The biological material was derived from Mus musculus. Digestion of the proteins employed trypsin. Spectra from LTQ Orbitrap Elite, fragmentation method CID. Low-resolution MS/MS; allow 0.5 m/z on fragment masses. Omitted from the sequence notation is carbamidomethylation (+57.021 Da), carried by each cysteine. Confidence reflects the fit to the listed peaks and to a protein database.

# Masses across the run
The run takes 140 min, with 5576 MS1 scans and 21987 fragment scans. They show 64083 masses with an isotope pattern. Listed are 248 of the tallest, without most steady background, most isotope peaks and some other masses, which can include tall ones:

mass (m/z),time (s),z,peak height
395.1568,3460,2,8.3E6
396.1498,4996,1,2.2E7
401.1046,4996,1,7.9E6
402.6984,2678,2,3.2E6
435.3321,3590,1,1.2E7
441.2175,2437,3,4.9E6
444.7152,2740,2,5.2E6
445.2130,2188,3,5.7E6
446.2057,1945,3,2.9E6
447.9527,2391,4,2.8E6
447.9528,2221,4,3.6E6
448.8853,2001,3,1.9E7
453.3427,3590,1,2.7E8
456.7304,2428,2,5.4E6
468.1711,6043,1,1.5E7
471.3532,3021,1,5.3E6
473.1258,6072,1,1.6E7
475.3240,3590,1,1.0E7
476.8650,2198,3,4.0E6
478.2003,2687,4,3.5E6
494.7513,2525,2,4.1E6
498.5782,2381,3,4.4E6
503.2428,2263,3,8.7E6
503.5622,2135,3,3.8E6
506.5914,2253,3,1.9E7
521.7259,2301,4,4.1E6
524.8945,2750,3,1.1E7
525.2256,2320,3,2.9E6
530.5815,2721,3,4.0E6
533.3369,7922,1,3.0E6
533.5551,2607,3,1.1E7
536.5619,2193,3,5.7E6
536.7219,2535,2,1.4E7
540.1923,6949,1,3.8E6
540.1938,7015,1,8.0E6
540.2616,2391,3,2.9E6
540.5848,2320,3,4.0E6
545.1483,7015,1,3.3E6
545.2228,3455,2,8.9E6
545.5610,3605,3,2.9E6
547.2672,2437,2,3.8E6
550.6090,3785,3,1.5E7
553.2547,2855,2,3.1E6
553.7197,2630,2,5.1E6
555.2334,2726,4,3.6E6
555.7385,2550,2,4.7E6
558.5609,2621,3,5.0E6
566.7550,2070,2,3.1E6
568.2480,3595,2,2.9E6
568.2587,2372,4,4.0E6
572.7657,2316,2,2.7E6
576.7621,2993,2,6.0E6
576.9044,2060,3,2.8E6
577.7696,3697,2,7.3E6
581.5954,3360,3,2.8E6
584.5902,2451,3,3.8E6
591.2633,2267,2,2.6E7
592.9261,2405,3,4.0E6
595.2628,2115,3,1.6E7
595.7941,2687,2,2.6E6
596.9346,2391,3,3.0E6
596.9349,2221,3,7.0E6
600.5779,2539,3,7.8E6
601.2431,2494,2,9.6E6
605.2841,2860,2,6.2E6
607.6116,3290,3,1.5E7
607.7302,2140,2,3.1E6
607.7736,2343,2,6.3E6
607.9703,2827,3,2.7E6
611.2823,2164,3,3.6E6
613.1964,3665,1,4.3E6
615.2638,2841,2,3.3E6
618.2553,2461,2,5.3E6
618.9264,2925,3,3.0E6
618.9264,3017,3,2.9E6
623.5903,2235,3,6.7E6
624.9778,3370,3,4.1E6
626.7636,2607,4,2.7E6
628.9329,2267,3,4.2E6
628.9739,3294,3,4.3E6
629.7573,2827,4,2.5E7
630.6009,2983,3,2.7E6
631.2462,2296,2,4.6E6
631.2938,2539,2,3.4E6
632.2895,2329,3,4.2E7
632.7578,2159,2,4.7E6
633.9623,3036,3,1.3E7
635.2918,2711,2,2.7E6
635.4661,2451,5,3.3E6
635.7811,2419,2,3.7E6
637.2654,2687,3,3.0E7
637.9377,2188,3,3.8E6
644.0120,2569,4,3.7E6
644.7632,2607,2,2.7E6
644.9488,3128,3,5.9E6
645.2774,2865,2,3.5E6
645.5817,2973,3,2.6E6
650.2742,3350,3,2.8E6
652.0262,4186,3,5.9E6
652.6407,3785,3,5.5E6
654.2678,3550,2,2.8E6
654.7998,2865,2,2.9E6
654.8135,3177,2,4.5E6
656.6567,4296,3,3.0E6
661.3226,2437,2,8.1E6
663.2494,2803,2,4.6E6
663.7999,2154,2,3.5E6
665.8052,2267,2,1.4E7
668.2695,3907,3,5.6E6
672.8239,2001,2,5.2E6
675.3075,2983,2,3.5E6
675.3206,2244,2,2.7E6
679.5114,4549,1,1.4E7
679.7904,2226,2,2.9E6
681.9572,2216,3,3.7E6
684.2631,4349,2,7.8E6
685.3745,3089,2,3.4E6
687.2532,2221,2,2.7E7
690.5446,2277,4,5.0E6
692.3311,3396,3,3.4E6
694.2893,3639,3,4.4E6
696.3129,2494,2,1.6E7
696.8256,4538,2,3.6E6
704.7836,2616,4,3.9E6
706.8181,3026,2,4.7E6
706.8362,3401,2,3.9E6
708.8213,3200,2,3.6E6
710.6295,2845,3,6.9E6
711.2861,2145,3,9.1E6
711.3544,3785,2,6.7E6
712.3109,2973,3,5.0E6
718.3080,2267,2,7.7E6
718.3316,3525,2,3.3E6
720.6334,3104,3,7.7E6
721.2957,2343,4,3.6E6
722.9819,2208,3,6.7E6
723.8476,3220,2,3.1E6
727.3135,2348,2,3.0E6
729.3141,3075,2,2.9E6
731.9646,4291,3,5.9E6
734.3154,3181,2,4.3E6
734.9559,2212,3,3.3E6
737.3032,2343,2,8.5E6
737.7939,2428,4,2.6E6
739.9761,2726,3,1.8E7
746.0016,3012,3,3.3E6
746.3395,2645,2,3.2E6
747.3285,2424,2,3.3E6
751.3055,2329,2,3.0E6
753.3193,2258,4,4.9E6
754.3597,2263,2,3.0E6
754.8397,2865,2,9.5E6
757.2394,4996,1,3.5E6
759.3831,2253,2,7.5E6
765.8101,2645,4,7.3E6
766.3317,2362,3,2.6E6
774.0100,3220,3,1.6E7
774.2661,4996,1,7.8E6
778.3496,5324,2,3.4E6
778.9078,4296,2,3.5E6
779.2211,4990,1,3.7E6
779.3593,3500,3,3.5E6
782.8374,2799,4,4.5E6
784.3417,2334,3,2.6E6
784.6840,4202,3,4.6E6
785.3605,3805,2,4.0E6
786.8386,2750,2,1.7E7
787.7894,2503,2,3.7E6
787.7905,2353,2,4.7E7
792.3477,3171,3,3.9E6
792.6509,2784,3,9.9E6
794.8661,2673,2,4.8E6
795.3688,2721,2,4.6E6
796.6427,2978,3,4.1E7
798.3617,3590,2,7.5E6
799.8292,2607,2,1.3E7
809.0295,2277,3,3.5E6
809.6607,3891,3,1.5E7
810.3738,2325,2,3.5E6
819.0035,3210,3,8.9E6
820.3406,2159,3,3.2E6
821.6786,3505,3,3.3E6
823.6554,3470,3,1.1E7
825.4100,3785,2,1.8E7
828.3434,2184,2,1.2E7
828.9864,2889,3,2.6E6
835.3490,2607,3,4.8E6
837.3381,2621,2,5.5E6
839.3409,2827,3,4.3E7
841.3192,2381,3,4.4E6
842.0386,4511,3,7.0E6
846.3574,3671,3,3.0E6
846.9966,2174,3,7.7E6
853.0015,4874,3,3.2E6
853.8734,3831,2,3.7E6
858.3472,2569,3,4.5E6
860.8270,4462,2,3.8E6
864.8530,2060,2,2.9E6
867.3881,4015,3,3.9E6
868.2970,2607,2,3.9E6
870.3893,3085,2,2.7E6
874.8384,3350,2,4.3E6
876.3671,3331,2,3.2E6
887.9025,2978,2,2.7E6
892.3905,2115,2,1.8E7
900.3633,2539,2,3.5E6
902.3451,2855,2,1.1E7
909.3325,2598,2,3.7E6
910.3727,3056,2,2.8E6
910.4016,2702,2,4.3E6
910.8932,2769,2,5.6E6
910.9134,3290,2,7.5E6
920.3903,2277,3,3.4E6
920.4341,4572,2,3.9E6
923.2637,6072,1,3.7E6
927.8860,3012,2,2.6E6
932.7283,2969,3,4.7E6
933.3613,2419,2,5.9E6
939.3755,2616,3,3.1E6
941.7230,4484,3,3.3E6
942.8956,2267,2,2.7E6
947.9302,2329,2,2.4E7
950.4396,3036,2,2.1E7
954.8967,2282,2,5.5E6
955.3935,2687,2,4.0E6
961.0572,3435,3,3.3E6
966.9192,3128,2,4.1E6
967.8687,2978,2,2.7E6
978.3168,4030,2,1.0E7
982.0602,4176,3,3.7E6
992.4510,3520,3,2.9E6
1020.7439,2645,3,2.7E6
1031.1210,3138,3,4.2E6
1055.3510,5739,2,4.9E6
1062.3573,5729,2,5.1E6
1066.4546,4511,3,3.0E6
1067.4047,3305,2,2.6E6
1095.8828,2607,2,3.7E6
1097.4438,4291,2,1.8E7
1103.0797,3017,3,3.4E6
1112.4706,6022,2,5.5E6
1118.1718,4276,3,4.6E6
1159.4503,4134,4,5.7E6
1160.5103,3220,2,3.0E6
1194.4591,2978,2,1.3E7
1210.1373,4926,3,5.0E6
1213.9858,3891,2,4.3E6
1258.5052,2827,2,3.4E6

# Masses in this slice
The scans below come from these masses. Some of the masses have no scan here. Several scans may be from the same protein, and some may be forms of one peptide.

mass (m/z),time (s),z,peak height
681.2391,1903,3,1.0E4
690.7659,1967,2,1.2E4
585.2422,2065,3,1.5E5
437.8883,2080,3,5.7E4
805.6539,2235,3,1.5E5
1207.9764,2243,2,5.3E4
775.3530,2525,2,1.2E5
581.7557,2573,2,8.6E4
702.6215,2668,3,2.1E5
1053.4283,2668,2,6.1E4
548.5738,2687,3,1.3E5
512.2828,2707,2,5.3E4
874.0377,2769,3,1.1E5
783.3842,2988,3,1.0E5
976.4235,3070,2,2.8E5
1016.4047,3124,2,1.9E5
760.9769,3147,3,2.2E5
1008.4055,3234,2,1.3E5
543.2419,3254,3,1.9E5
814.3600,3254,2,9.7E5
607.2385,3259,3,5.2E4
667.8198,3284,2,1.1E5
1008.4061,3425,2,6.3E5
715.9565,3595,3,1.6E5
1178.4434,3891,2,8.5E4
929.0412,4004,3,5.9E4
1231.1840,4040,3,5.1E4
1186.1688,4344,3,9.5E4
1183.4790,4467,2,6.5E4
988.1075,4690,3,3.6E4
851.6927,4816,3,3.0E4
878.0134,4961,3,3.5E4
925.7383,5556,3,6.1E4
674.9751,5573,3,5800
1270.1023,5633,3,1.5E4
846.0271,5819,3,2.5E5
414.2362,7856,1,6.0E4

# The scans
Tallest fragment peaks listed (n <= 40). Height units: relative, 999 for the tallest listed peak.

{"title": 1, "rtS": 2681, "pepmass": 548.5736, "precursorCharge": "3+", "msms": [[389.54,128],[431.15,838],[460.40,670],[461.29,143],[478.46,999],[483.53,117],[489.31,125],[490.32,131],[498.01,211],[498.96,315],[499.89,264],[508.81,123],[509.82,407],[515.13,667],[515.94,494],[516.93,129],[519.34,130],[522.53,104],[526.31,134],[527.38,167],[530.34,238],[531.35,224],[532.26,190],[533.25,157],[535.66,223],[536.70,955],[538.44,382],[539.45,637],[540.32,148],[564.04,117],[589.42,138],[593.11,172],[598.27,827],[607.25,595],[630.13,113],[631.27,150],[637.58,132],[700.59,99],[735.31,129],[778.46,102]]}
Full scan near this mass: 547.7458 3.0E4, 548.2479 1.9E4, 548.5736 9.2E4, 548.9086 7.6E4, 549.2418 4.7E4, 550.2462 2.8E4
Labelled peaks: 431.15 is y_4 | 631.27 is y_6 | 778.46 is y_7 | 607.25 is b_11++ | 735.31 is b_14++ | 526.31 is y_5-H2O | 598.27 is b_11-H2O++
Proposed sequence: GET[+79.9663]PVNSTM[+15.9949]SIGQAR
Confidence: 0.50
Close rivals: GETPVNS[+79.9663]TM[+15.9949]SIGQAR (prob. 0.35); GETPVNST[+79.9663]M[+15.9949]SIGQAR (prob. 0.05)
Positional isomers that this scan does not fully resolve.
From: Guanine nucleotide-binding protein G(I)/G(S)/G(O) subunit gamma-3 (Gng3, P63216)

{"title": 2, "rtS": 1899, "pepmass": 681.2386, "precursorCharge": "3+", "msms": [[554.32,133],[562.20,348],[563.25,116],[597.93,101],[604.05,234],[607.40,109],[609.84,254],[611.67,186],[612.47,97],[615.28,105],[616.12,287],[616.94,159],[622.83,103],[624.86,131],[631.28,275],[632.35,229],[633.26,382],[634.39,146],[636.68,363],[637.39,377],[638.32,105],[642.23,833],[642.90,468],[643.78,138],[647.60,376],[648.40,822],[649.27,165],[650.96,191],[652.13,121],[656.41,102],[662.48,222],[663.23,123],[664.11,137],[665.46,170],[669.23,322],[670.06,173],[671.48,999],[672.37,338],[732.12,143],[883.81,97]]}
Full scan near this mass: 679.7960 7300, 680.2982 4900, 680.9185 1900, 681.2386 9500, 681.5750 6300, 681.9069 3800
Labelled peaks: 642.23 is y_5 | 663.23 is y_12++ | 665.46 is b_12++ | 615.28 is y_6-H3PO4 | 648.40 is p-H3PO4+++
Proposed sequence: EEENKSSS[+79.9663]EGGDAGNDT[+79.9663]R
Confidence: 0.15
Close rivals: EEENKSS[+79.9663]SEGGDAGNDT[+79.9663]R (prob. 0.10); EEENKSS[+79.9663]S[+79.9663]EGGDAGNDTR (prob. 0.10); EEENKS[+79.9663]S[+79.9663]SEGGDAGNDTR (prob. 0.10); another sequence or form (prob. 0.55)
Positional isomers that this scan does not fully resolve.
From: Hepatoma-derived growth factor-related protein 3 (Hdgfl3, Q9JMG7), if the peptide is right

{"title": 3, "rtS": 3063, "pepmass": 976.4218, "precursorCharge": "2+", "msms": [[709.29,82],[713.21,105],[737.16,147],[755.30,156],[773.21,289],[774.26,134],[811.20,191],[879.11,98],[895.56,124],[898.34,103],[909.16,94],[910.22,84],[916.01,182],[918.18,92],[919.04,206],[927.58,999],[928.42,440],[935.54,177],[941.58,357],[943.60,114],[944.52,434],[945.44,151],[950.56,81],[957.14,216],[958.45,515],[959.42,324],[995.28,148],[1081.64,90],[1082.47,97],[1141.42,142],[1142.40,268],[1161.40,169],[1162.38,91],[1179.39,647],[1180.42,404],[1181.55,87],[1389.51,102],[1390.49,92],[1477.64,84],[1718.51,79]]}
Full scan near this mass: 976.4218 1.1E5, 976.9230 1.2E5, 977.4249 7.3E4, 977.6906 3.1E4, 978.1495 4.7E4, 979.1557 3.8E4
Labelled peaks: 811.20 is y_7 | 898.34 is y_8 | 995.28 is y_9 | 1082.47 is y_10 | 1179.39 is y_11 | 1389.51 is y_13 | 773.21 is b_8 | 1141.42 is b_12 | 1718.51 is b_17 | 713.21 is y_7-H3PO4 | 1161.40 is y_11-H2O | 755.30 is b_8-H2O | 927.58 is p-H3PO4++ | 774.26 is b_8 isotope | 1180.42 is y_11 isotope | 1390.49 is y_13 isotope
Proposed sequence: M[+15.9949]GPSSSPIPSPSPS[+79.9663]PTDSK
Confidence: 0.65
Close rivals: M[+15.9949]GPSSSPIPSPSPSPTDS[+79.9663]K (prob. 0.15); M[+15.9949]GPSSSPIPSPSPSPT[+79.9663]DSK (prob. 0.05); another sequence or form (prob. 0.15)
Positional isomers that this scan does not fully resolve.
From: Protein kinase C gamma type (Prkcg, P63318)

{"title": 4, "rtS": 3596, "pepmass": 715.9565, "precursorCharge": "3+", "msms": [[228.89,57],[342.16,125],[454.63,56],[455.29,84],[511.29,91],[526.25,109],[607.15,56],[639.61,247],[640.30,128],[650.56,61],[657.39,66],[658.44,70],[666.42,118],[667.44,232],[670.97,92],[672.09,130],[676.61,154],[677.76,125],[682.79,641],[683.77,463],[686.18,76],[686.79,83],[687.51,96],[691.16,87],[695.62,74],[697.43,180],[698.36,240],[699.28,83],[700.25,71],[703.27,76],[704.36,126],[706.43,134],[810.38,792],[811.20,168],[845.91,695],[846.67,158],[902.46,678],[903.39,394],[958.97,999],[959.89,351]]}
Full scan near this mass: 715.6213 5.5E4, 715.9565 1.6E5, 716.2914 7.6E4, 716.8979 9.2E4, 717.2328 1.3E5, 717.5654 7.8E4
Labelled peaks: 697.43 is y_12++ | 810.38 is y_14++ | 845.91 is y_15++ | 902.46 is y_16++ | 958.97 is y_17++ | 639.61 is y_17+++ | 228.89 is b_2 | 342.16 is b_3 | 455.29 is b_4 | 526.25 is b_5 | 511.29 is y_5-H3PO4 | 607.15 is y_17-H3PO4+++ | 676.61 is b_12++ or b_13-H3PO4++ | 682.79 is p-H3PO4+++
Proposed sequence: DIILAPESCEGS[+79.9663]PSSAHS[+79.9663]K with an M+1 precursor
Confidence: 0.20
Close rivals: DIILAPESCEGS[+79.9663]PSS[+79.9663]AHSK with an M+1 precursor (prob. 0.15); DIILAPES[+79.9663]CEGS[+79.9663]PSSAHSK with an M+1 precursor (prob. 0.15); DIILAPESCEGS[+79.9663]PS[+79.9663]SAHSK with an M+1 precursor (prob. 0.15); another sequence or form (prob. 0.35)
Positional isomers that this scan does not fully resolve.
From: Lethal(2) giant larvae protein homolog 1 (Llgl1, Q80Y17), if the peptide is right

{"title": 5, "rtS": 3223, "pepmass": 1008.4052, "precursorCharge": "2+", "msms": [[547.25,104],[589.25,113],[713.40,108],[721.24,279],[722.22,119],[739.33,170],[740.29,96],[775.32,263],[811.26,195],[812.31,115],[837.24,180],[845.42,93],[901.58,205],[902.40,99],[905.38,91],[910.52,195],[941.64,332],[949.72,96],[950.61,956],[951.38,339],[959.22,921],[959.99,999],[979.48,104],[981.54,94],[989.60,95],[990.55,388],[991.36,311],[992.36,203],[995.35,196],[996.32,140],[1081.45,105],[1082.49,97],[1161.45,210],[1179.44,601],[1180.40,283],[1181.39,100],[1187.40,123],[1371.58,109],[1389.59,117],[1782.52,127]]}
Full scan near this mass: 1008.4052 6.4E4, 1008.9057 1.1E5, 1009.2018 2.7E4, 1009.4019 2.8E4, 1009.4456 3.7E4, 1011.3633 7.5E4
Labelled peaks: 547.25 is y_5 | 811.26 is y_7 | 995.35 is y_9 | 1179.44 is y_11 | 1389.59 is y_13 | 837.24 is b_8 | 1782.52 is b_17 | 713.40 is y_7-H3PO4 | 1081.45 is y_11-H3PO4 | 1161.45 is y_11-H2O | 905.38 is y_17-H2O++ | 739.33 is b_8-H3PO4 | 1187.40 is b_12-H2O | 1371.58 is b_14-H3PO4 or y_13-H2O | 959.22 is p-H3PO4++ | 740.29 is b_8-H3PO4 isotope | 812.31 is y_7 isotope | 996.32 is y_9 isotope | 1180.40 is y_11 isotope
Proposed sequence: MGPSSS[+79.9663]PIPSPSPS[+79.9663]PTDSK
Confidence: 0.60
Close rivals: MGPSSS[+79.9663]PIPSPS[+79.9663]PSPTDSK (prob. 0.15); another sequence or form (prob. 0.25)
Positional isomers that this scan does not fully resolve.
From: Protein kinase C gamma type (Prkcg, P63318), if the peptide is right

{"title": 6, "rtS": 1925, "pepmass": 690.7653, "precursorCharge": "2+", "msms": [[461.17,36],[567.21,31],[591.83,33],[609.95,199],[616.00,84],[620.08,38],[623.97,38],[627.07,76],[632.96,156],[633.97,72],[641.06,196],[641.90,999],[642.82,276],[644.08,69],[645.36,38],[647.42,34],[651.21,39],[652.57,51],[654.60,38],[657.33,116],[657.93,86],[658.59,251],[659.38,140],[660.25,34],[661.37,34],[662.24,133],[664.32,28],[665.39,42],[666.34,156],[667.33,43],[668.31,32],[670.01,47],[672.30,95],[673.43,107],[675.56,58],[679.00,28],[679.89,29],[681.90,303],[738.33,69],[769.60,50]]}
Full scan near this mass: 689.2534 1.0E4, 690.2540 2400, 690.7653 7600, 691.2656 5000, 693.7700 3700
Labelled peaks: 461.17 is y_4 | 738.33 is y_6 | 641.90 is p-H3PO4++ | 681.90 is p-H2O++
Proposed sequence: RM[+15.9949]S[+79.9663]GDYNGEQK
Confidence: 0.55
Close rivals: another sequence or form (prob. 0.45)
From: Inactive phospholipase C-like protein 1 (Plcl1, Q3USB7), if the peptide is right

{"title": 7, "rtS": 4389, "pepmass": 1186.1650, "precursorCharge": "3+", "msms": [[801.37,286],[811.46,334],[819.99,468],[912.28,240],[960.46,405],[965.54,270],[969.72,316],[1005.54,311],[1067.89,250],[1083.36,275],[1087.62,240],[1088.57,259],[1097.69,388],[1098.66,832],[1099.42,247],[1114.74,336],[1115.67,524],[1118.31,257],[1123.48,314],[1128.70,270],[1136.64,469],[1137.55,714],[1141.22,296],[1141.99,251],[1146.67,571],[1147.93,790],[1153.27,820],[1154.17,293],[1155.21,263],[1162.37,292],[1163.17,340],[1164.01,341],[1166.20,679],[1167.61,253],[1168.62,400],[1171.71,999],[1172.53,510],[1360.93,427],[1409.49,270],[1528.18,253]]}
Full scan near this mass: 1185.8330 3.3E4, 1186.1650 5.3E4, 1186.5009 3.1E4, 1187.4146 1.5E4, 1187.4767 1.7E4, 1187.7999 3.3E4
Labelled peaks: none made
Proposed sequence: no reliable match

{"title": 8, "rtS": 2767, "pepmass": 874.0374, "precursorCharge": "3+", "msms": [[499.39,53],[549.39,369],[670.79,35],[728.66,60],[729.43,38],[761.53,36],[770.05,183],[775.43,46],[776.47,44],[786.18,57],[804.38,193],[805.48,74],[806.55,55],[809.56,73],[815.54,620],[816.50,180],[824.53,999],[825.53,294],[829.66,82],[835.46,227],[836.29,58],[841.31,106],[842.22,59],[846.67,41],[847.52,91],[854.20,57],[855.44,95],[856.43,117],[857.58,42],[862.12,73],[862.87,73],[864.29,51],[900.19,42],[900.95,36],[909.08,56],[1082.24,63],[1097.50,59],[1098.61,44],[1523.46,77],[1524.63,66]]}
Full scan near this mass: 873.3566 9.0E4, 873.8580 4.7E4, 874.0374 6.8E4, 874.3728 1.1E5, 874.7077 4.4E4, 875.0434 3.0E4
Labelled peaks: 804.38 is y_8 | 1097.50 is y_11 | 549.39 is y_11++ | 770.05 is y_15++ | 854.20 is y_17++ | 1082.24 is b_10 | 1523.46 is b_14 | 841.31 is p-H3PO4+++ | 1098.61 is y_11 isotope | 1524.63 is b_14 isotope
Proposed sequence: QENSSNSS[+79.9663]PAPETNPPVPSDGTEAK
Confidence: 0.20
Close rivals: QENSS[+79.9663]NSSPAPETNPPVPSDGTEAK (prob. 0.15); QENS[+79.9663]SNSSPAPETNPPVPSDGTEAK (prob. 0.15); QENSSNS[+79.9663]SPAPETNPPVPSDGTEAK (prob. 0.10); another sequence or form (prob. 0.40)
Positional isomers that this scan does not fully resolve.
From: B-cell CLL/lymphoma 7 protein family member A (Bcl7a, Q9CXE2), if the peptide is right

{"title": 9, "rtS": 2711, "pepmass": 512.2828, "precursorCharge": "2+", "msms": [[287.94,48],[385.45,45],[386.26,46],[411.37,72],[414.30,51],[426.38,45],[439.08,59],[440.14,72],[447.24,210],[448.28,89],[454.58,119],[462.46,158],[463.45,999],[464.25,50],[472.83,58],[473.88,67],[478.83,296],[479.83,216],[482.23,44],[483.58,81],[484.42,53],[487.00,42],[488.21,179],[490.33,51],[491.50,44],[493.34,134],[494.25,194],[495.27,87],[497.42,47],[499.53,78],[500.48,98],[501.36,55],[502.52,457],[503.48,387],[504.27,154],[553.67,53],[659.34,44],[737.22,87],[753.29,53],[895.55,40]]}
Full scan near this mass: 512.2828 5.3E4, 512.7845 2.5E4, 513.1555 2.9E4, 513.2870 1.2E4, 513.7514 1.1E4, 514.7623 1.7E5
Labelled peaks: 895.55 is y_7 | 463.45 is p-H3PO4++
Proposed sequence: KNS[+79.9663]ILLQK
Confidence: 0.90
From: Potassium/sodium hyperpolarization-activated cyclic nucleotide-gated channel 1 (Hcn1, O88704)

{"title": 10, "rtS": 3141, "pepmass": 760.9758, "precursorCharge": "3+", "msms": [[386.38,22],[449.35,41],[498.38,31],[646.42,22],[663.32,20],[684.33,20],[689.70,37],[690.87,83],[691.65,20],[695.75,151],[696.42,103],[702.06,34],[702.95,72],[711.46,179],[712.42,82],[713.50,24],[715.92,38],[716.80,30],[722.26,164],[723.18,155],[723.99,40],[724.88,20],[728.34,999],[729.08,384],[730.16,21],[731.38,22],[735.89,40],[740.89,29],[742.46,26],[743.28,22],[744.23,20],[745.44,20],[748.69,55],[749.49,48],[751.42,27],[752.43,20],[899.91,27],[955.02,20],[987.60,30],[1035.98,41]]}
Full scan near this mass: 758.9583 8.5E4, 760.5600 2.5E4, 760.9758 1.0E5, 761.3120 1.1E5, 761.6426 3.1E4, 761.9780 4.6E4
Labelled peaks: 449.35 is y_8-H3PO4++ | 899.91 is y_16-H3PO4++ | 690.87 is y_19-H3PO4+++ or y_18+++ | 728.34 is p-H3PO4+++
Proposed sequence: LPSSS[+79.9663]SEMGSQDGS[+79.9663]PLRETR
Confidence: 0.35
Close rivals: LPSSSS[+79.9663]EMGSQDGS[+79.9663]PLRETR (prob. 0.20); LPS[+79.9663]SSSEMGSQDGS[+79.9663]PLRETR (prob. 0.10); LPSS[+79.9663]SSEMGSQDGS[+79.9663]PLRETR (prob. 0.05); another sequence or form (prob. 0.30)
Positional isomers that this scan does not fully resolve.
From: Glutathione hydrolase 7 (Ggt7, Q99JP7), if the peptide is right

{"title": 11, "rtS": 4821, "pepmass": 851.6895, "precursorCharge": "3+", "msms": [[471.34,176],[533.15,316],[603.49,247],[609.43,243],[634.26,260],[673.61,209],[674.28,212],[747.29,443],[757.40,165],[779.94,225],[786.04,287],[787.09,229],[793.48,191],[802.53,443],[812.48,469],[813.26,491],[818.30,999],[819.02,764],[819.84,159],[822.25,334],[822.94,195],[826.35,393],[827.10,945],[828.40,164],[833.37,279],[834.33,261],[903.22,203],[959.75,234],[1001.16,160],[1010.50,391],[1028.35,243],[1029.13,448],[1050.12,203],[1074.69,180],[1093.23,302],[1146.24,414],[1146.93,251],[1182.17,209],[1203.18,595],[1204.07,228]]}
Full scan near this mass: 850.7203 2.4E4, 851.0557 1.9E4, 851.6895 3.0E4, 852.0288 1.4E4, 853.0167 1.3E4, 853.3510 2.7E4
Labelled peaks: 533.15 is y_5 | 634.26 is y_6 | 747.29 is y_7 | 818.30 is b_14++ | 903.22 is b_16++ | 959.75 is b_17++ | 1010.50 is b_18++ | 1074.69 is b_20++ | 1203.18 is b_22++ | 828.40 is y_8-H2O | 819.02 is p-H3PO4+++
Proposed sequence: YVEDTDGSS[+79.9663]PEDLM[+15.9949]AVLTGAEEK with an M+1 precursor
Confidence: 0.40
Close rivals: YVEDTDGS[+79.9663]SPEDLM[+15.9949]AVLTGAEEK with an M+1 precursor (prob. 0.15); another sequence or form (prob. 0.45)
Positional isomers that this scan does not fully resolve.
From: Reticulon-3 (Rtn3, Q9ES97), if the peptide is right

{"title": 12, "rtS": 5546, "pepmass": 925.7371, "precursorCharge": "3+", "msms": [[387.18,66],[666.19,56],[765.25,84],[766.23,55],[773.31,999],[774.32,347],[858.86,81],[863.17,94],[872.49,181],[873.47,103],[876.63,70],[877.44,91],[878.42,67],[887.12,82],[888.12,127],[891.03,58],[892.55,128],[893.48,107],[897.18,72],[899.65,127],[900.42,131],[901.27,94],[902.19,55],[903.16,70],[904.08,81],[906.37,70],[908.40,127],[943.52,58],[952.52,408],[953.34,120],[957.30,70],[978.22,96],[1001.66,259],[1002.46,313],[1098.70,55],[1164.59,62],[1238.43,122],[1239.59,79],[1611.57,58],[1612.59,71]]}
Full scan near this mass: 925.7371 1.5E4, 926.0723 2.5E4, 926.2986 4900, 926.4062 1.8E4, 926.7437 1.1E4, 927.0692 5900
Labelled peaks: 773.31 is y_7 | 387.18 is y_7++ | 872.49 is y_8 | 899.65 is y_15++ | 957.30 is y_16++ | 863.17 is b_8 | 978.22 is b_9 | 1238.43 is b_11 | 1611.57 is b_14 | 888.12 is b_15++ | 952.52 is b_16++ | 765.25 is b_8-H3PO4 | 903.16 is b_16-H3PO4++ | 943.52 is b_16-H2O++ | 774.32 is y_7 isotope | 873.47 is y_8 isotope | 1239.59 is b_11 isotope | 1612.59 is b_14 isotope
Proposed sequence: GLPS[+79.9663]NNSLDFLDEEYEVPDLDGTR
Confidence: 0.55
Close rivals: GLPSNNS[+79.9663]LDFLDEEYEVPDLDGTR (prob. 0.35)
Positional isomers that this scan does not fully resolve.
From: cGMP-dependent 3',5'-cyclic phosphodiesterase (Pde2a, Q922S4)

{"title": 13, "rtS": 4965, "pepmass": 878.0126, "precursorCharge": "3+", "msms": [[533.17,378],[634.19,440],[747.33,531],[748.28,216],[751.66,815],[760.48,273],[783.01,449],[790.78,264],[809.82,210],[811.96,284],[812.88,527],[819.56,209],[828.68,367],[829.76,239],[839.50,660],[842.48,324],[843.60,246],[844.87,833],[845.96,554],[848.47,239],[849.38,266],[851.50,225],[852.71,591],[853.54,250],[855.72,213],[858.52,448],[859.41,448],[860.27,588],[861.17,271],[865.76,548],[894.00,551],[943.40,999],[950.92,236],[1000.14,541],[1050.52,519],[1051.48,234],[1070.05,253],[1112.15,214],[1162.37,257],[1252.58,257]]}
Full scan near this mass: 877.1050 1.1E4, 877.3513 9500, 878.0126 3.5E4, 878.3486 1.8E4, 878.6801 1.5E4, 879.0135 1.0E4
Labelled peaks: 533.17 is y_5 | 634.19 is y_6 | 747.33 is y_7 | 860.27 is b_7 | 858.52 is b_14++ | 894.00 is b_15++ | 943.40 is b_16++ | 1000.14 is b_17++ | 1050.52 is b_18++ | 950.92 is b_17-H3PO4++ | 1070.05 is b_19-H2O++ | 849.38 is b_14-H2O++ or b_8-H3PO4 | 748.28 is y_7 isotope | 861.17 is b_7 isotope
Proposed sequence: YVEDT[+79.9663]DGSS[+79.9663]PEDLM[+15.9949]AVLTGAEEK
Confidence: 0.40
Close rivals: YVEDTDGS[+79.9663]S[+79.9663]PEDLM[+15.9949]AVLTGAEEK (prob. 0.30); Y[+79.9663]VEDTDGSS[+79.9663]PEDLM[+15.9949]AVLTGAEEK (prob. 0.10); another sequence or form (prob. 0.20)
Positional isomers that this scan does not fully resolve.
From: Reticulon-3 (Rtn3, Q9ES97)

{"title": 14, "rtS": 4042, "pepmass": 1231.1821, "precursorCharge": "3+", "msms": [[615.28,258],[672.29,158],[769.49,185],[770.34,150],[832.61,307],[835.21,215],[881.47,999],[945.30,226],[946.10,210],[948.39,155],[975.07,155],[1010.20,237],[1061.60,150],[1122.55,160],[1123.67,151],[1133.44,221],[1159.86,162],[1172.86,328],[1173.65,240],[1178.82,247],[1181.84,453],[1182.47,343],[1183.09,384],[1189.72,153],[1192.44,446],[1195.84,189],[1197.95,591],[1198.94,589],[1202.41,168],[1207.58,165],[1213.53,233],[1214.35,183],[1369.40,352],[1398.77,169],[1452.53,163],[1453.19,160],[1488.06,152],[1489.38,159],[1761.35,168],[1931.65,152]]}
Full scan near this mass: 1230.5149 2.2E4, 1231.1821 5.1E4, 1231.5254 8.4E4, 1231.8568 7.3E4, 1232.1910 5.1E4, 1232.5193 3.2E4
Labelled peaks: 881.47 is y_20++ | 1010.20 is y_23++ | 1369.40 is y_31++ | 1452.53 is y_32++ | 769.49 is y_8-H2O | 832.61 is y_20-H3PO4++ | 1178.82 is b_25++ or y_28-H3PO4++
Proposed sequence: [+42.0106]-AESSAATQS[+79.9663]PSVSSSSSGAEPSALGGGGGS[+79.9663]PGACPALGAK
Confidence: 0.20
Close rivals: [+42.0106]-AESS[+79.9663]AATQSPSVSSSSSGAEPSALGGGGGS[+79.9663]PGACPALGAK (prob. 0.05); [+42.0106]-AES[+79.9663]SAATQSPSVSSSSSGAEPSALGGGGGS[+79.9663]PGACPALGAK (prob. 0.05); another sequence or form (prob. 0.70)
Positional isomers that this scan does not fully resolve.
From: Reticulon-3 (Rtn3, Q9ES97), if the peptide is right

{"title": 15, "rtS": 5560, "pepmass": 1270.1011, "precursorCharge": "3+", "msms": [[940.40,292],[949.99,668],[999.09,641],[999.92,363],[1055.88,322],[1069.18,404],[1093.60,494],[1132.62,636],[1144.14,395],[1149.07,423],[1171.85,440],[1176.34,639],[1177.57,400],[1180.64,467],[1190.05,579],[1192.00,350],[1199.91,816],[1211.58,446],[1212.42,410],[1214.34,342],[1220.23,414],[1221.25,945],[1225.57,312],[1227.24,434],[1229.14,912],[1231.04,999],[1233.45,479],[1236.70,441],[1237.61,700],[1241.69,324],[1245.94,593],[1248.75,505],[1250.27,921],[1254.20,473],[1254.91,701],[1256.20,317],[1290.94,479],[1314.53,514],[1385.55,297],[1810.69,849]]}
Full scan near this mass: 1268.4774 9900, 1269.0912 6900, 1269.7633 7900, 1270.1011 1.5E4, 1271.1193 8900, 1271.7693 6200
Labelled peaks: none made
Proposed sequence: unassigned

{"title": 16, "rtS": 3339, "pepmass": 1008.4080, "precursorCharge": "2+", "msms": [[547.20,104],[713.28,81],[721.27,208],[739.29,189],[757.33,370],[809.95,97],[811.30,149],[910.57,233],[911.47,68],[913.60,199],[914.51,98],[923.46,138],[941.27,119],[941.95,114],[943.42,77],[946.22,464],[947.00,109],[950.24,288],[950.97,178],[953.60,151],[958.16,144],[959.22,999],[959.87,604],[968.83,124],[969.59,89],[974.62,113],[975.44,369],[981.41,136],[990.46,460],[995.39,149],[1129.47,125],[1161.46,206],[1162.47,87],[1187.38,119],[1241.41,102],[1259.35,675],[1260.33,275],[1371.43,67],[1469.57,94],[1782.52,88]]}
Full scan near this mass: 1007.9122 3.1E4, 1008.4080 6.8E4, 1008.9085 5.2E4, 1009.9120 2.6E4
Labelled peaks: 811.30 is y_7 | 995.39 is y_9 | 1259.35 is y_11 | 757.33 is b_8 | 1782.52 is b_17 | 713.28 is y_7-H3PO4 | 1161.46 is y_11-H3PO4 | 1241.41 is y_11-H2O | 739.29 is b_8-H2O | 923.46 is b_10-H3PO4 | 1187.38 is b_12-H2O | 547.20 is b_6 or y_5 | 1469.57 is y_13 or b_14 | 959.22 is p-H3PO4++ | 1260.33 is y_11 isotope
Proposed sequence: MGPSSSPIPS[+79.9663]PSPS[+79.9663]PTDSK
Confidence: 0.35
Close rivals: MGPSSSPIPSPS[+79.9663]PS[+79.9663]PTDSK (prob. 0.15); MGPSSSPIPS[+79.9663]PS[+79.9663]PSPTDSK (prob. 0.10); MGPSSSPIPS[+79.9663]PSPSPTDS[+79.9663]K (prob. 0.10); another sequence or form (prob. 0.30)
Positional isomers that this scan does not fully resolve.
From: Protein kinase C gamma type (Prkcg, P63318), if the peptide is right

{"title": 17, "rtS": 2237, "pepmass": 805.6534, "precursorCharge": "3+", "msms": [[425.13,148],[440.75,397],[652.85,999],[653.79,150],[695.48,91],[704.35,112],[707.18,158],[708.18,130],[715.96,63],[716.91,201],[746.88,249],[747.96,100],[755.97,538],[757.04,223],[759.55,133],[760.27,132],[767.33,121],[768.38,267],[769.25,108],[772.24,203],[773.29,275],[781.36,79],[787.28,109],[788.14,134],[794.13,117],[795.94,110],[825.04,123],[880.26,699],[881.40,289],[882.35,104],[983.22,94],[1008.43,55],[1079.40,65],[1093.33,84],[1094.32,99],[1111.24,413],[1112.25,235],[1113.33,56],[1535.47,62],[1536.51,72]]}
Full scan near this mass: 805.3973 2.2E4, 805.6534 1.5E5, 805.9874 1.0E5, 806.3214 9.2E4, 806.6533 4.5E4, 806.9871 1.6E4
Labelled peaks: 880.26 is y_7 | 440.75 is y_7++ | 1008.43 is y_8 | 1079.40 is y_9 | 652.85 is y_11++ | 716.91 is y_12++ | 781.36 is y_13++ | 825.04 is y_14++ | 767.33 is b_6 | 983.22 is b_8 | 1111.24 is b_9 | 704.35 is b_12++ | 1535.47 is b_13 | 768.38 is b_13++ | 1093.33 is b_9-H2O | 1094.32 is b_9-NH3 | 773.29 is p-H3PO4+++ | 1112.25 is b_9 isotope | 1536.51 is b_13 isotope
Proposed sequence: SEM[+15.9949]CENSEQPQAQPET[+79.9663]PTQK
Confidence: 0.75
Close rivals: SEM[+15.9949]CENSEQPQAQPETPT[+79.9663]QK (prob. 0.15)
Positional isomers that this scan does not fully resolve.
From: Reticulon-3 (Rtn3, Q9ES97)

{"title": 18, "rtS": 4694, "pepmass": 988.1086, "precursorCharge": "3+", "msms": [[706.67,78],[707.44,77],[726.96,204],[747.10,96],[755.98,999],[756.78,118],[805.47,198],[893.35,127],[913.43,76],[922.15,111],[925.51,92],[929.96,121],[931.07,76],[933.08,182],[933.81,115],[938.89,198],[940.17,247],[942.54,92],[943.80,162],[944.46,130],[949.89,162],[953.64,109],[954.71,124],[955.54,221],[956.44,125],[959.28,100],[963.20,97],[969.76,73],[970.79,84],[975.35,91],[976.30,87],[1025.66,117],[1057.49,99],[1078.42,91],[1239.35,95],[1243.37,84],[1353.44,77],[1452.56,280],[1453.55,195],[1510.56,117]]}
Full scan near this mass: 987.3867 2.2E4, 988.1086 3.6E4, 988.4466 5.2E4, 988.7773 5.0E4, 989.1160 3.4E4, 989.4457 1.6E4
Labelled peaks: 942.54 is y_7 | 1057.49 is y_8 | 1243.37 is y_10 | 1510.56 is y_13 | 755.98 is y_13++ | 805.47 is y_14++ | 943.80 is y_16++ | 1025.66 is y_17++ | 913.43 is b_8 | 1353.44 is b_11 | 1452.56 is b_12 | 726.96 is b_12++ | 953.64 is b_17++ | 959.28 is y_8-H3PO4 | 706.67 is y_13-H3PO4++ | 1239.35 is b_10 or b_22-H3PO4++ | 955.54 is p-H3PO4+++ | 1453.55 is b_12 isotope
Proposed sequence: LLNQEEGEYYNVPVADADNCS[+79.9663]LLQK
Confidence: 0.90
From: Protein kinase C gamma type (Prkcg, P63318)

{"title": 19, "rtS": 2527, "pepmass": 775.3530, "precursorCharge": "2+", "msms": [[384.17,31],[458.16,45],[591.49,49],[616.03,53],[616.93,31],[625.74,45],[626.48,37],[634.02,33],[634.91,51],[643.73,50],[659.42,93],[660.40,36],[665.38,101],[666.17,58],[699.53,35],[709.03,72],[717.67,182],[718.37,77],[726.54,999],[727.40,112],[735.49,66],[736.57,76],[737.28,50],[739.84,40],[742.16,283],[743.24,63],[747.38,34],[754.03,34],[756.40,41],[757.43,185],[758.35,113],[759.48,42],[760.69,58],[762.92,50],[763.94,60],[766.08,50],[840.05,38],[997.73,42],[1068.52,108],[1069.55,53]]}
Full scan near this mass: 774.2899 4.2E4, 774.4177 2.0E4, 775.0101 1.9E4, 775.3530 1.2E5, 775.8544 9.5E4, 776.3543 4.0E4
Labelled peaks: 747.38 is y_8 | 1068.52 is y_11 | 591.49 is y_12++ | 634.91 is y_13++ | 384.17 is b_4-H3PO4 | 726.54 is p-H3PO4++ | 1069.55 is y_11 isotope
Proposed sequence: S[+79.9663]NSLPHSAVSNAASK
Confidence: 0.55
Close rivals: SNS[+79.9663]LPHSAVSNAASK (prob. 0.30); another sequence or form (prob. 0.15)
Positional isomers that this scan does not fully resolve.
From: WD repeat-containing protein 20 (Wdr20, Q9D5R2)

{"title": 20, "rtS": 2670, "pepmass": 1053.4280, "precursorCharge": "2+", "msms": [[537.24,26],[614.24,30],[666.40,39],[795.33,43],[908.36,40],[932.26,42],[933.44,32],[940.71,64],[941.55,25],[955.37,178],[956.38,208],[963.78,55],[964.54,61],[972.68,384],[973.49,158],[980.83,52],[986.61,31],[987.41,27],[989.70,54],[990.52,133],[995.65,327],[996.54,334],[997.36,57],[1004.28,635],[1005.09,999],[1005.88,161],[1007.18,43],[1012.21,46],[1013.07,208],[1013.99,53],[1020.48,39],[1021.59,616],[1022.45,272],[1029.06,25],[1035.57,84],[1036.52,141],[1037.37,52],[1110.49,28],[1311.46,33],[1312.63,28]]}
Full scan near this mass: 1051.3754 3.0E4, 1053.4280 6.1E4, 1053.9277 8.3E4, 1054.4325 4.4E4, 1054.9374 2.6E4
Labelled peaks: 537.24 is y_4 | 666.40 is y_5 | 795.33 is y_6 | 908.36 is y_7 | 996.54 is y_16++ | 614.24 is b_5 | 932.26 is b_8 | 1311.46 is b_11 | 990.52 is y_8-NH3 | 1004.28 is p-H3PO4++ | 1312.63 is b_11 isotope
Proposed sequence: NRDVEM[+15.9949]GNS[+79.9663]VIEENEM[+15.9949]K
Confidence: 0.99
From: Excitatory amino acid transporter 1 (Slc1a3, P56564)

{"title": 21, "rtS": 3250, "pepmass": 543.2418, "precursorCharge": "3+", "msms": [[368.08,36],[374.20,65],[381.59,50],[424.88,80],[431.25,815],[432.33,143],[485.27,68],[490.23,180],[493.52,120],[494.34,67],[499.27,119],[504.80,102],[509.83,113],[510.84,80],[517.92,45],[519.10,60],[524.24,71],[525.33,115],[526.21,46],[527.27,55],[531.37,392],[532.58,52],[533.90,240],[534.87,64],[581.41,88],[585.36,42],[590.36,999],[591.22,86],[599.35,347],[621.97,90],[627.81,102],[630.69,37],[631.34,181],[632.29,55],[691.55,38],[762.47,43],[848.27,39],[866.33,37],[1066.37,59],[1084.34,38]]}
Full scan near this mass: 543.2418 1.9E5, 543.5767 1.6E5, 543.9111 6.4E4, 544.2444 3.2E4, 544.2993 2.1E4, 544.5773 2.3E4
Labelled peaks: 374.20 is y_3 | 431.25 is y_4 | 631.34 is y_6 | 762.47 is y_7 | 381.59 is y_7++ | 368.08 is b_3 | 866.33 is b_8 | 499.27 is b_9++ | 1084.34 is b_10 | 599.35 is b_11++ | 627.81 is b_12++ | 527.27 is y_5-NH3 | 621.97 is y_12-H2O++ | 848.27 is b_8-H2O | 424.88 is b_8-H2O++ | 490.23 is b_9-H2O++ | 1066.37 is b_10-H2O | 493.52 is b_10-H3PO4++ | 533.90 is b_10-H2O++ | 590.36 is b_11-H2O++ | 632.29 is y_6 isotope
Proposed sequence: GET[+79.9663]PVNSTMSIGQAR
Confidence: 0.98
From: Guanine nucleotide-binding protein G(I)/G(S)/G(O) subunit gamma-3 (Gng3, P63216)

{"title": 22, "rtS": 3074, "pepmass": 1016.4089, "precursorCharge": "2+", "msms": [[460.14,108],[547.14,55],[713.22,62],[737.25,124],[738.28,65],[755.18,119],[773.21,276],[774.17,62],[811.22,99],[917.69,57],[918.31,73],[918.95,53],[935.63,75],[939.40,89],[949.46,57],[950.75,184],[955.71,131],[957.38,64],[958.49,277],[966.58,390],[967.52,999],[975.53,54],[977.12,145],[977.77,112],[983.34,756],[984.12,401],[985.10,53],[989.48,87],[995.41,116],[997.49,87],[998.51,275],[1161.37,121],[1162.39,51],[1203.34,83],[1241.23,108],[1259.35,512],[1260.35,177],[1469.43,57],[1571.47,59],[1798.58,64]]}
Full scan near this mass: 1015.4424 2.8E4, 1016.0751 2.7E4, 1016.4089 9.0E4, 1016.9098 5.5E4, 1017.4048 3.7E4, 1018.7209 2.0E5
Labelled peaks: 547.14 is y_5 | 811.22 is y_7 | 1259.35 is y_11 | 1469.43 is y_13 | 773.21 is b_8 | 957.38 is b_10 | 1798.58 is b_17 | 713.22 is y_7-H3PO4 | 977.12 is y_9-H3PO4 | 1161.37 is y_11-H3PO4 | 1241.23 is y_11-H2O | 755.18 is b_8-H2O | 939.40 is b_10-H2O | 1203.34 is b_12-H2O | 967.52 is p-H3PO4++ | 774.17 is b_8 isotope | 1260.35 is y_11 isotope
Proposed sequence: M[+15.9949]GPSSSPIPSPS[+79.9663]PS[+79.9663]PTDSK
Confidence: 0.45
Close rivals: M[+15.9949]GPSSSPIPS[+79.9663]PSPS[+79.9663]PTDSK (prob. 0.20); M[+15.9949]GPSSSPIPS[+79.9663]PS[+79.9663]PSPTDSK (prob. 0.15); another sequence or form (prob. 0.20)
Positional isomers that this scan does not fully resolve.
From: Protein kinase C gamma type (Prkcg, P63318), if the peptide is right

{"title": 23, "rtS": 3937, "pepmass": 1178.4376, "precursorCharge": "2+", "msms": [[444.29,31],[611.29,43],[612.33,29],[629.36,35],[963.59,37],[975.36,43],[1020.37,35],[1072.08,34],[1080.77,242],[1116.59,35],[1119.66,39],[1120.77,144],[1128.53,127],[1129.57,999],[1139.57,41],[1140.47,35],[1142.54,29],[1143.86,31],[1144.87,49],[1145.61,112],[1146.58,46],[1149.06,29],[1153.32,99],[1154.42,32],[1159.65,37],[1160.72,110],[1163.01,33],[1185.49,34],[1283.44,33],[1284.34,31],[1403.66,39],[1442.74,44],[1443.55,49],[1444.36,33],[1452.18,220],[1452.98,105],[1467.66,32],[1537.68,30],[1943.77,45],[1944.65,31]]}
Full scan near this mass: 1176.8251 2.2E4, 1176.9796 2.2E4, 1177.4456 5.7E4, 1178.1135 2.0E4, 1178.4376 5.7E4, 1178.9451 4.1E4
Labelled peaks: 444.29 is y_4 | 1116.59 is y_10 | 1283.44 is y_11 | 1467.66 is y_13 | 611.29 is y_6-NH3 | 1185.49 is y_11-H3PO4 | 975.36 is b_10-H3PO4 | 1142.54 is b_11-H3PO4 | 1943.77 is b_18-H3PO4 | 1129.57 is p-H3PO4++ | 1284.34 is y_11 isotope | 1944.65 is b_18-H3PO4 isotope
Proposed sequence: YAGS[+79.9663]GEEDALS[+79.9663]EEDDLAEPAK
Confidence: 0.90
From: Terminal uridylyltransferase 7 (Tut7, Q5BLK4)

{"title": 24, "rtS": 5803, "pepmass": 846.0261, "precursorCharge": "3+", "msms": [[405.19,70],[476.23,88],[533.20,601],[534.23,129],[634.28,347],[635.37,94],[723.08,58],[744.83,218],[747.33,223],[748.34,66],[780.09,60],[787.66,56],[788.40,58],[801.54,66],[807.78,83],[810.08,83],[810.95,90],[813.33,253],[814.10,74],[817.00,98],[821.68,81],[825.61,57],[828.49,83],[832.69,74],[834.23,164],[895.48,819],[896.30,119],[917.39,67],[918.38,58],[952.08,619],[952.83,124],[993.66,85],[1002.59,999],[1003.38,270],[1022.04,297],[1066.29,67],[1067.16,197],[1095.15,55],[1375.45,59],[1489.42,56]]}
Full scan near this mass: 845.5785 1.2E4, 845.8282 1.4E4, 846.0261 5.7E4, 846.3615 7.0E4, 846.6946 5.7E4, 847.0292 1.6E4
Labelled peaks: 405.19 is y_3 | 476.23 is y_4 | 533.20 is y_5 | 634.28 is y_6 | 747.33 is y_7 | 917.39 is y_9 | 723.08 is b_6 | 780.09 is b_7 | 1375.45 is b_12 | 744.83 is b_13++ | 810.08 is b_14++ | 895.48 is b_16++ | 952.08 is b_17++ | 1002.59 is b_18++ | 1066.29 is b_20++ | 828.49 is y_8-H2O | 801.54 is b_14-H2O++ | 993.66 is b_18-H2O++ | 1022.04 is b_19-H2O++ | 813.33 is p-H3PO4+++ | 534.23 is y_5 isotope | 635.37 is y_6 isotope | 748.34 is y_7 isotope
Proposed sequence: YVEDTDGSS[+79.9663]PEDLMAVLTGAEEK
Confidence: 0.65
Close rivals: YVEDTDGS[+79.9663]SPEDLMAVLTGAEEK (prob. 0.20); another sequence or form (prob. 0.15)
Positional isomers that this scan does not fully resolve.
From: Reticulon-3 (Rtn3, Q9ES97)

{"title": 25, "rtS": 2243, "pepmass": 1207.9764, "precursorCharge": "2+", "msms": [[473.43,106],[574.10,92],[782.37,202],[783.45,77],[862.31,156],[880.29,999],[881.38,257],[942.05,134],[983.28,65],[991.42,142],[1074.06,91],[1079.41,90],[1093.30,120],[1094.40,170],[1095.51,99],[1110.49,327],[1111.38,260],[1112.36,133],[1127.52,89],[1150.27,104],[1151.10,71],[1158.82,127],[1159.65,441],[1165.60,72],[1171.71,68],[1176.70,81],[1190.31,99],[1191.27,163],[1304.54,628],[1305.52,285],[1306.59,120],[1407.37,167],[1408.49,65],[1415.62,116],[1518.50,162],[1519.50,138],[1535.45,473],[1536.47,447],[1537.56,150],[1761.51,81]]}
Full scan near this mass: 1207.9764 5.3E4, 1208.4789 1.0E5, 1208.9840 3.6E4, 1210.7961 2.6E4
Labelled peaks: 473.43 is y_4 | 880.29 is y_7 | 1079.41 is y_9 | 1304.54 is y_11 | 983.28 is b_8 | 1407.37 is b_12 | 1535.45 is b_13 | 1761.51 is b_15 | 782.37 is y_7-H3PO4 | 862.31 is y_7-H2O | 991.42 is y_8-NH3 | 1415.62 is y_12-NH3 | 1093.30 is b_9-H2O | 1094.40 is b_9-NH3 | 1190.31 is b_10-H2O | 1191.27 is b_10-NH3 | 1518.50 is b_13-NH3 | 1158.82 is p-H3PO4++ | 881.38 is y_7 isotope | 1095.51 is b_9-NH3 isotope | 1305.52 is y_11 isotope | 1408.49 is b_12 isotope | 1519.50 is b_13-NH3 isotope | 1536.47 is b_13 isotope
Proposed sequence: SEM[+15.9949]CENSEQPQAQPET[+79.9663]PTQK
Confidence: 0.85
Close rivals: another sequence or form (prob. 0.15)
From: Reticulon-3 (Rtn3, Q9ES97)

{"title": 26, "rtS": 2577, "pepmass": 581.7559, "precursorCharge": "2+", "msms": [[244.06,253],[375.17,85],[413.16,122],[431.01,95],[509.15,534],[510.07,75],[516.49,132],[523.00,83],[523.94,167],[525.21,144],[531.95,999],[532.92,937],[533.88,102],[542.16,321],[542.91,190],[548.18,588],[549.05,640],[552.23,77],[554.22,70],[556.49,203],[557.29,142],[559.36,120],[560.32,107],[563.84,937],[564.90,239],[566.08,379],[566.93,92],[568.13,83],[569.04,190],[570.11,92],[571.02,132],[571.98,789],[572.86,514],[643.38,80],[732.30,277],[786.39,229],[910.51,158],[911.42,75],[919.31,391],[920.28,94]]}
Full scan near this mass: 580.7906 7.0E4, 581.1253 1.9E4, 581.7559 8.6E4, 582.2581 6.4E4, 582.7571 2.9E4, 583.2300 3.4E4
Labelled peaks: none made
Proposed sequence: unassigned

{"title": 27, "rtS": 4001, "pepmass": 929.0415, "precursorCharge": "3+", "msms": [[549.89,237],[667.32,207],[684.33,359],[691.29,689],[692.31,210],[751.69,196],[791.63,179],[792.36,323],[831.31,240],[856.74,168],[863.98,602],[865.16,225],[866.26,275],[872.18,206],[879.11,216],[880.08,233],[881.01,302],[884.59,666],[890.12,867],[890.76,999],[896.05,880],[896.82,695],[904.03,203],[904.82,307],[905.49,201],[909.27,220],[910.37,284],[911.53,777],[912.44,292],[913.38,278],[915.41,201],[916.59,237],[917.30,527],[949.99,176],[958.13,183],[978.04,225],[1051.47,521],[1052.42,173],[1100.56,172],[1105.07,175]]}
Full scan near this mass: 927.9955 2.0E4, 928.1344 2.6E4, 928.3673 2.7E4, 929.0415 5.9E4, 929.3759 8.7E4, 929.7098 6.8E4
Labelled peaks: 691.29 is y_7 | 792.36 is y_8 | 978.04 is y_18++ | 1051.47 is y_19++ | 684.33 is b_6 | 831.31 is b_7 | 884.59 is b_15++ | 667.32 is b_6-NH3 | 1105.07 is b_20-H3PO4++ | 791.63 is y_14++ or b_14-H2O++ | 896.05 is p-H3PO4+++ | 692.31 is y_7 isotope
Proposed sequence: QSQIQVFEDGADT[+79.9663]TS[+79.9663]PETPDSSASK
Confidence: 0.25
Close rivals: QSQIQVFEDGADTTS[+79.9663]PET[+79.9663]PDSSASK (prob. 0.25); QSQIQVFEDGADTT[+79.9663]S[+79.9663]PETPDSSASK (prob. 0.20); QSQIQVFEDGADTT[+79.9663]SPET[+79.9663]PDSSASK (prob. 0.05); another sequence or form (prob. 0.25)
Positional isomers that this scan does not fully resolve.
From: Dynactin subunit 1 (Dctn1, O08788), if the peptide is right

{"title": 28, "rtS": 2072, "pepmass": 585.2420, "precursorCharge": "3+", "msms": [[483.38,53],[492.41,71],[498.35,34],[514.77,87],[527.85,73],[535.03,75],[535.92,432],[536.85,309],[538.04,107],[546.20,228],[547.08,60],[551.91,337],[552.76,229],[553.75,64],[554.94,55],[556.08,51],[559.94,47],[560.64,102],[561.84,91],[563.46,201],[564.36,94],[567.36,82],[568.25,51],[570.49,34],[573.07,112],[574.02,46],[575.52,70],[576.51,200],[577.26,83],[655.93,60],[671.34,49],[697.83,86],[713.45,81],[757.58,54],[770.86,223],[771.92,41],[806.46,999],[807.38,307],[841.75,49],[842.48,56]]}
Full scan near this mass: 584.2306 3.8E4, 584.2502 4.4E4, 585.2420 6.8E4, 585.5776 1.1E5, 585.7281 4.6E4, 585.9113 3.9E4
Labelled peaks: 498.35 is y_8++ | 655.93 is y_11++ | 713.45 is y_12++ | 770.86 is y_13++ | 806.46 is y_14++ | 576.51 is b_11++ | 757.58 is y_14-H3PO4++ | 567.36 is b_11-H2O++
Proposed sequence: AAADDGEEPKS[+79.9663]EPETK
Confidence: 0.70
Close rivals: AAADDGEEPKSEPET[+79.9663]K (prob. 0.25)
Positional isomers that this scan does not fully resolve.
From: DNA repair nuclease/redox regulator APEX1 (Apex1, P28352)

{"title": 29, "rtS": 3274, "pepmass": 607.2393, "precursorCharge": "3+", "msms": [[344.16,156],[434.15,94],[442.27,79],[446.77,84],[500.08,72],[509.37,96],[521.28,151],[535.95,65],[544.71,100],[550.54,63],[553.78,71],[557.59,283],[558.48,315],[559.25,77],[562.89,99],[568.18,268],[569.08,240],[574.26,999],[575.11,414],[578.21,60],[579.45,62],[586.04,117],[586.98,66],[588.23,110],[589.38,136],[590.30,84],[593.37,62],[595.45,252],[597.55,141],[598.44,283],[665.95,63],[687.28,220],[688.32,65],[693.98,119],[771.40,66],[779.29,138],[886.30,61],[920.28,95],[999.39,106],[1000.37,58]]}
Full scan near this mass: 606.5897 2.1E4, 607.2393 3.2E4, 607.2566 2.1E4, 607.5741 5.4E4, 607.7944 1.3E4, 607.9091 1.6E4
Labelled peaks: 521.28 is y_4 | 779.29 is y_6 | 446.77 is y_7++ | 344.16 is b_3 | 586.04 is b_10++ | 574.26 is p-H3PO4+++
Proposed sequence: DVEM[+15.9949]GNS[+79.9663]VIEENEMK
Confidence: 0.90
From: Excitatory amino acid transporter 1 (Slc1a3, P56564)

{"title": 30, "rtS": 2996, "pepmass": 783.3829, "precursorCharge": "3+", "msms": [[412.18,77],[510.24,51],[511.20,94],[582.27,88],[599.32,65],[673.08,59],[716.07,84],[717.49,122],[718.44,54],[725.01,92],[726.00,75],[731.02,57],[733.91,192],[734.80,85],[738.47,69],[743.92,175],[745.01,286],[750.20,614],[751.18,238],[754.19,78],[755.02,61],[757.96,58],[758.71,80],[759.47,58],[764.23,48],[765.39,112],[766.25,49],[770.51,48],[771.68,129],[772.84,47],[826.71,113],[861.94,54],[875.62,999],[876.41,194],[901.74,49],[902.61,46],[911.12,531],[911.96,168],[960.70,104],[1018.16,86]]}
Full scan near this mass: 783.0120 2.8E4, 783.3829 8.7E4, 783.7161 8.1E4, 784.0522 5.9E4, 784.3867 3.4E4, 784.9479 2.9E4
Labelled peaks: 875.62 is y_16++ | 911.12 is y_17++ | 960.70 is y_18++ | 1018.16 is y_19++ | 599.32 is b_6 | 861.94 is y_17-H3PO4++ | 412.18 is b_4-NH3 | 510.24 is b_5-H2O | 511.20 is b_5-NH3 | 582.27 is b_6-NH3 | 765.39 is a_8 | 826.71 is y_16-H3PO4++ or y_15++
Proposed sequence: QGQDVAPPPNPVPQRTS[+79.9663]PTGPK
Confidence: 0.80
Close rivals: QGQDVAPPPNPVPQRT[+79.9663]SPTGPK (prob. 0.10); another sequence or form (prob. 0.10)
Positional isomers that this scan does not fully resolve.
From: Microtubule-associated protein RP/EB family member 3 (Mapre3, D3Z6G3)

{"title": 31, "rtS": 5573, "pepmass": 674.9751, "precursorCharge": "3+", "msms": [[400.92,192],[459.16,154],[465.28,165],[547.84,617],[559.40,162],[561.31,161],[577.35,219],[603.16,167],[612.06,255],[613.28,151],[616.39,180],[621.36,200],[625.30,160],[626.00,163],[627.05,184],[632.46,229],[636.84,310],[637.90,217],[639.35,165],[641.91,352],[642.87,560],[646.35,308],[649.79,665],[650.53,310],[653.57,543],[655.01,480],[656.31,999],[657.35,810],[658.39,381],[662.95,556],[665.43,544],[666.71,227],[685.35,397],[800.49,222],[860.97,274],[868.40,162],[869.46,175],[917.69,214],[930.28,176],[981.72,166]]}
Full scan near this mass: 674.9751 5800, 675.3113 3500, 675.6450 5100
Labelled peaks: 459.16 is y_4 | 685.35 is y_6 | 800.49 is y_7 | 400.92 is y_7++ | 465.28 is y_8++ | 625.30 is b_5 | 868.40 is b_7 | 547.84 is b_9++ | 860.97 is b_15++ | 656.31 is b_6-H3PO4
Proposed sequence: WAS[+79.9663]SLENLLEDPEGVQR
Confidence: 0.50
Close rivals: WASS[+79.9663]LENLLEDPEGVQR (prob. 0.45)
Positional isomers that this scan does not fully resolve.
From: Regulator of G-protein signaling 10 (Rgs10, Q9CQE5)

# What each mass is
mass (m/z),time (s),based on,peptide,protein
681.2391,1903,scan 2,EEENKSSS[+79.9663]EGGDAGNDT[+79.9663]R (only a guess),"Hdgfl3, if the peptide is right"
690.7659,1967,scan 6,RM[+15.9949]S[+79.9663]GDYNGEQK (uncertain),"Plcl1, if the peptide is right"
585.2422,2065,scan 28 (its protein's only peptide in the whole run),AAADDGEEPKS[+79.9663]EPETK (site uncertain),Apex1 (rests on one peptide)
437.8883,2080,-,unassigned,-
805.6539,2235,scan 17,SEM[+15.9949]CENSEQPQAQPET[+79.9663]PTQK (site uncertain),Rtn3
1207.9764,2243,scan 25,SEM[+15.9949]CENSEQPQAQPET[+79.9663]PTQK,Rtn3
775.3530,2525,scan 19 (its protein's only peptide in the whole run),S[+79.9663]NSLPHSAVSNAASK (site uncertain),Wdr20 (rests on one peptide)
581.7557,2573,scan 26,unassigned,-
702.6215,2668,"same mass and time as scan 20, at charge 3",NRDVEM[+15.9949]GNS[+79.9663]VIEENEM[+15.9949]K,Slc1a3
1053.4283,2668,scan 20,NRDVEM[+15.9949]GNS[+79.9663]VIEENEM[+15.9949]K,Slc1a3
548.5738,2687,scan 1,GET[+79.9663]PVNSTM[+15.9949]SIGQAR (site uncertain),Gng3
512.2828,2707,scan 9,KNS[+79.9663]ILLQK,Hcn1
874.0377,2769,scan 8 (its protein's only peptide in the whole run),QENSSNSS[+79.9663]PAPETNPPVPSDGTEAK (only a guess),"Bcl7a, if the peptide is right (rests on one peptide)"
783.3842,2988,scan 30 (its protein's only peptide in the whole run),QGQDVAPPPNPVPQRTS[+79.9663]PTGPK (site uncertain),Mapre3 (rests on one peptide)
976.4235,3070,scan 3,M[+15.9949]GPSSSPIPSPSPS[+79.9663]PTDSK (site uncertain),Prkcg
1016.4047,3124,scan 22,M[+15.9949]GPSSSPIPSPS[+79.9663]PS[+79.9663]PTDSK (only a guess),"Prkcg, if the peptide is right"
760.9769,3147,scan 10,LPSSS[+79.9663]SEMGSQDGS[+79.9663]PLRETR (only a guess),"Ggt7, if the peptide is right"
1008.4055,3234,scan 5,MGPSSS[+79.9663]PIPSPSPS[+79.9663]PTDSK (uncertain),"Prkcg, if the peptide is right"
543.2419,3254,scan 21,GET[+79.9663]PVNSTMSIGQAR,Gng3
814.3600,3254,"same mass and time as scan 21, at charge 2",GET[+79.9663]PVNSTMSIGQAR,Gng3
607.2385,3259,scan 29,DVEM[+15.9949]GNS[+79.9663]VIEENEMK,Slc1a3
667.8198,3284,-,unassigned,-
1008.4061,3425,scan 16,MGPSSSPIPS[+79.9663]PSPS[+79.9663]PTDSK (only a guess),"Prkcg, if the peptide is right"
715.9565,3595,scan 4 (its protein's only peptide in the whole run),DIILAPESCEGS[+79.9663]PSSAHS[+79.9663]K with an M+1 precursor (only a guess),"Llgl1, if the peptide is right (rests on one peptide)"
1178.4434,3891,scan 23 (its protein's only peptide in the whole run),YAGS[+79.9663]GEEDALS[+79.9663]EEDDLAEPAK,Tut7 (rests on one peptide)
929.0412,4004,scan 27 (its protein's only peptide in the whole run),QSQIQVFEDGADT[+79.9663]TS[+79.9663]PETPDSSASK (only a guess),"Dctn1, if the peptide is right (rests on one peptide)"
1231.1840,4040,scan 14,[+42.0106]-AESSAATQS[+79.9663]PSVSSSSSGAEPSALGGGGGS[+79.9663]PGACPALGAK (only a guess),"Rtn3, if the peptide is right"
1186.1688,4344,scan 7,unassigned,-
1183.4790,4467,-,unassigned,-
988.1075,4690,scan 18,LLNQEEGEYYNVPVADADNCS[+79.9663]LLQK,Prkcg
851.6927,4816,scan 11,YVEDTDGSS[+79.9663]PEDLM[+15.9949]AVLTGAEEK with an M+1 precursor (only a guess),"Rtn3, if the peptide is right"
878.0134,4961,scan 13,YVEDT[+79.9663]DGSS[+79.9663]PEDLM[+15.9949]AVLTGAEEK (site uncertain),Rtn3
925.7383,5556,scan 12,GLPS[+79.9663]NNSLDFLDEEYEVPDLDGTR (site uncertain),Pde2a
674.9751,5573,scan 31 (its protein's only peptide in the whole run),WAS[+79.9663]SLENLLEDPEGVQR (site uncertain),Rgs10 (rests on one peptide)
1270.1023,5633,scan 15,unassigned,-
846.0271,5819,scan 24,YVEDTDGSS[+79.9663]PEDLMAVLTGAEEK (site uncertain),Rtn3
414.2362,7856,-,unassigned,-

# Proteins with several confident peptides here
- Scans 3 and 18: 2 peptides of Protein kinase C gamma type (Prkcg, P63318). These scans cover residues 277-301 and 317-335 of its 697 residues. Scans 5, 16 and 22 may belong here too.
- Scans 13, 17, 24 and 25: 2 peptides of Reticulon-3 (Rtn3, Q9ES97). These scans cover residues 509-528 and 589-611 of its 964 residues. Scans 11 and 14 may belong here too.
- Scans 20 and 29: 2 peptides of Excitatory amino acid transporter 1 (Slc1a3, P56564). These scans cover residues 504-520 of its 543 residues.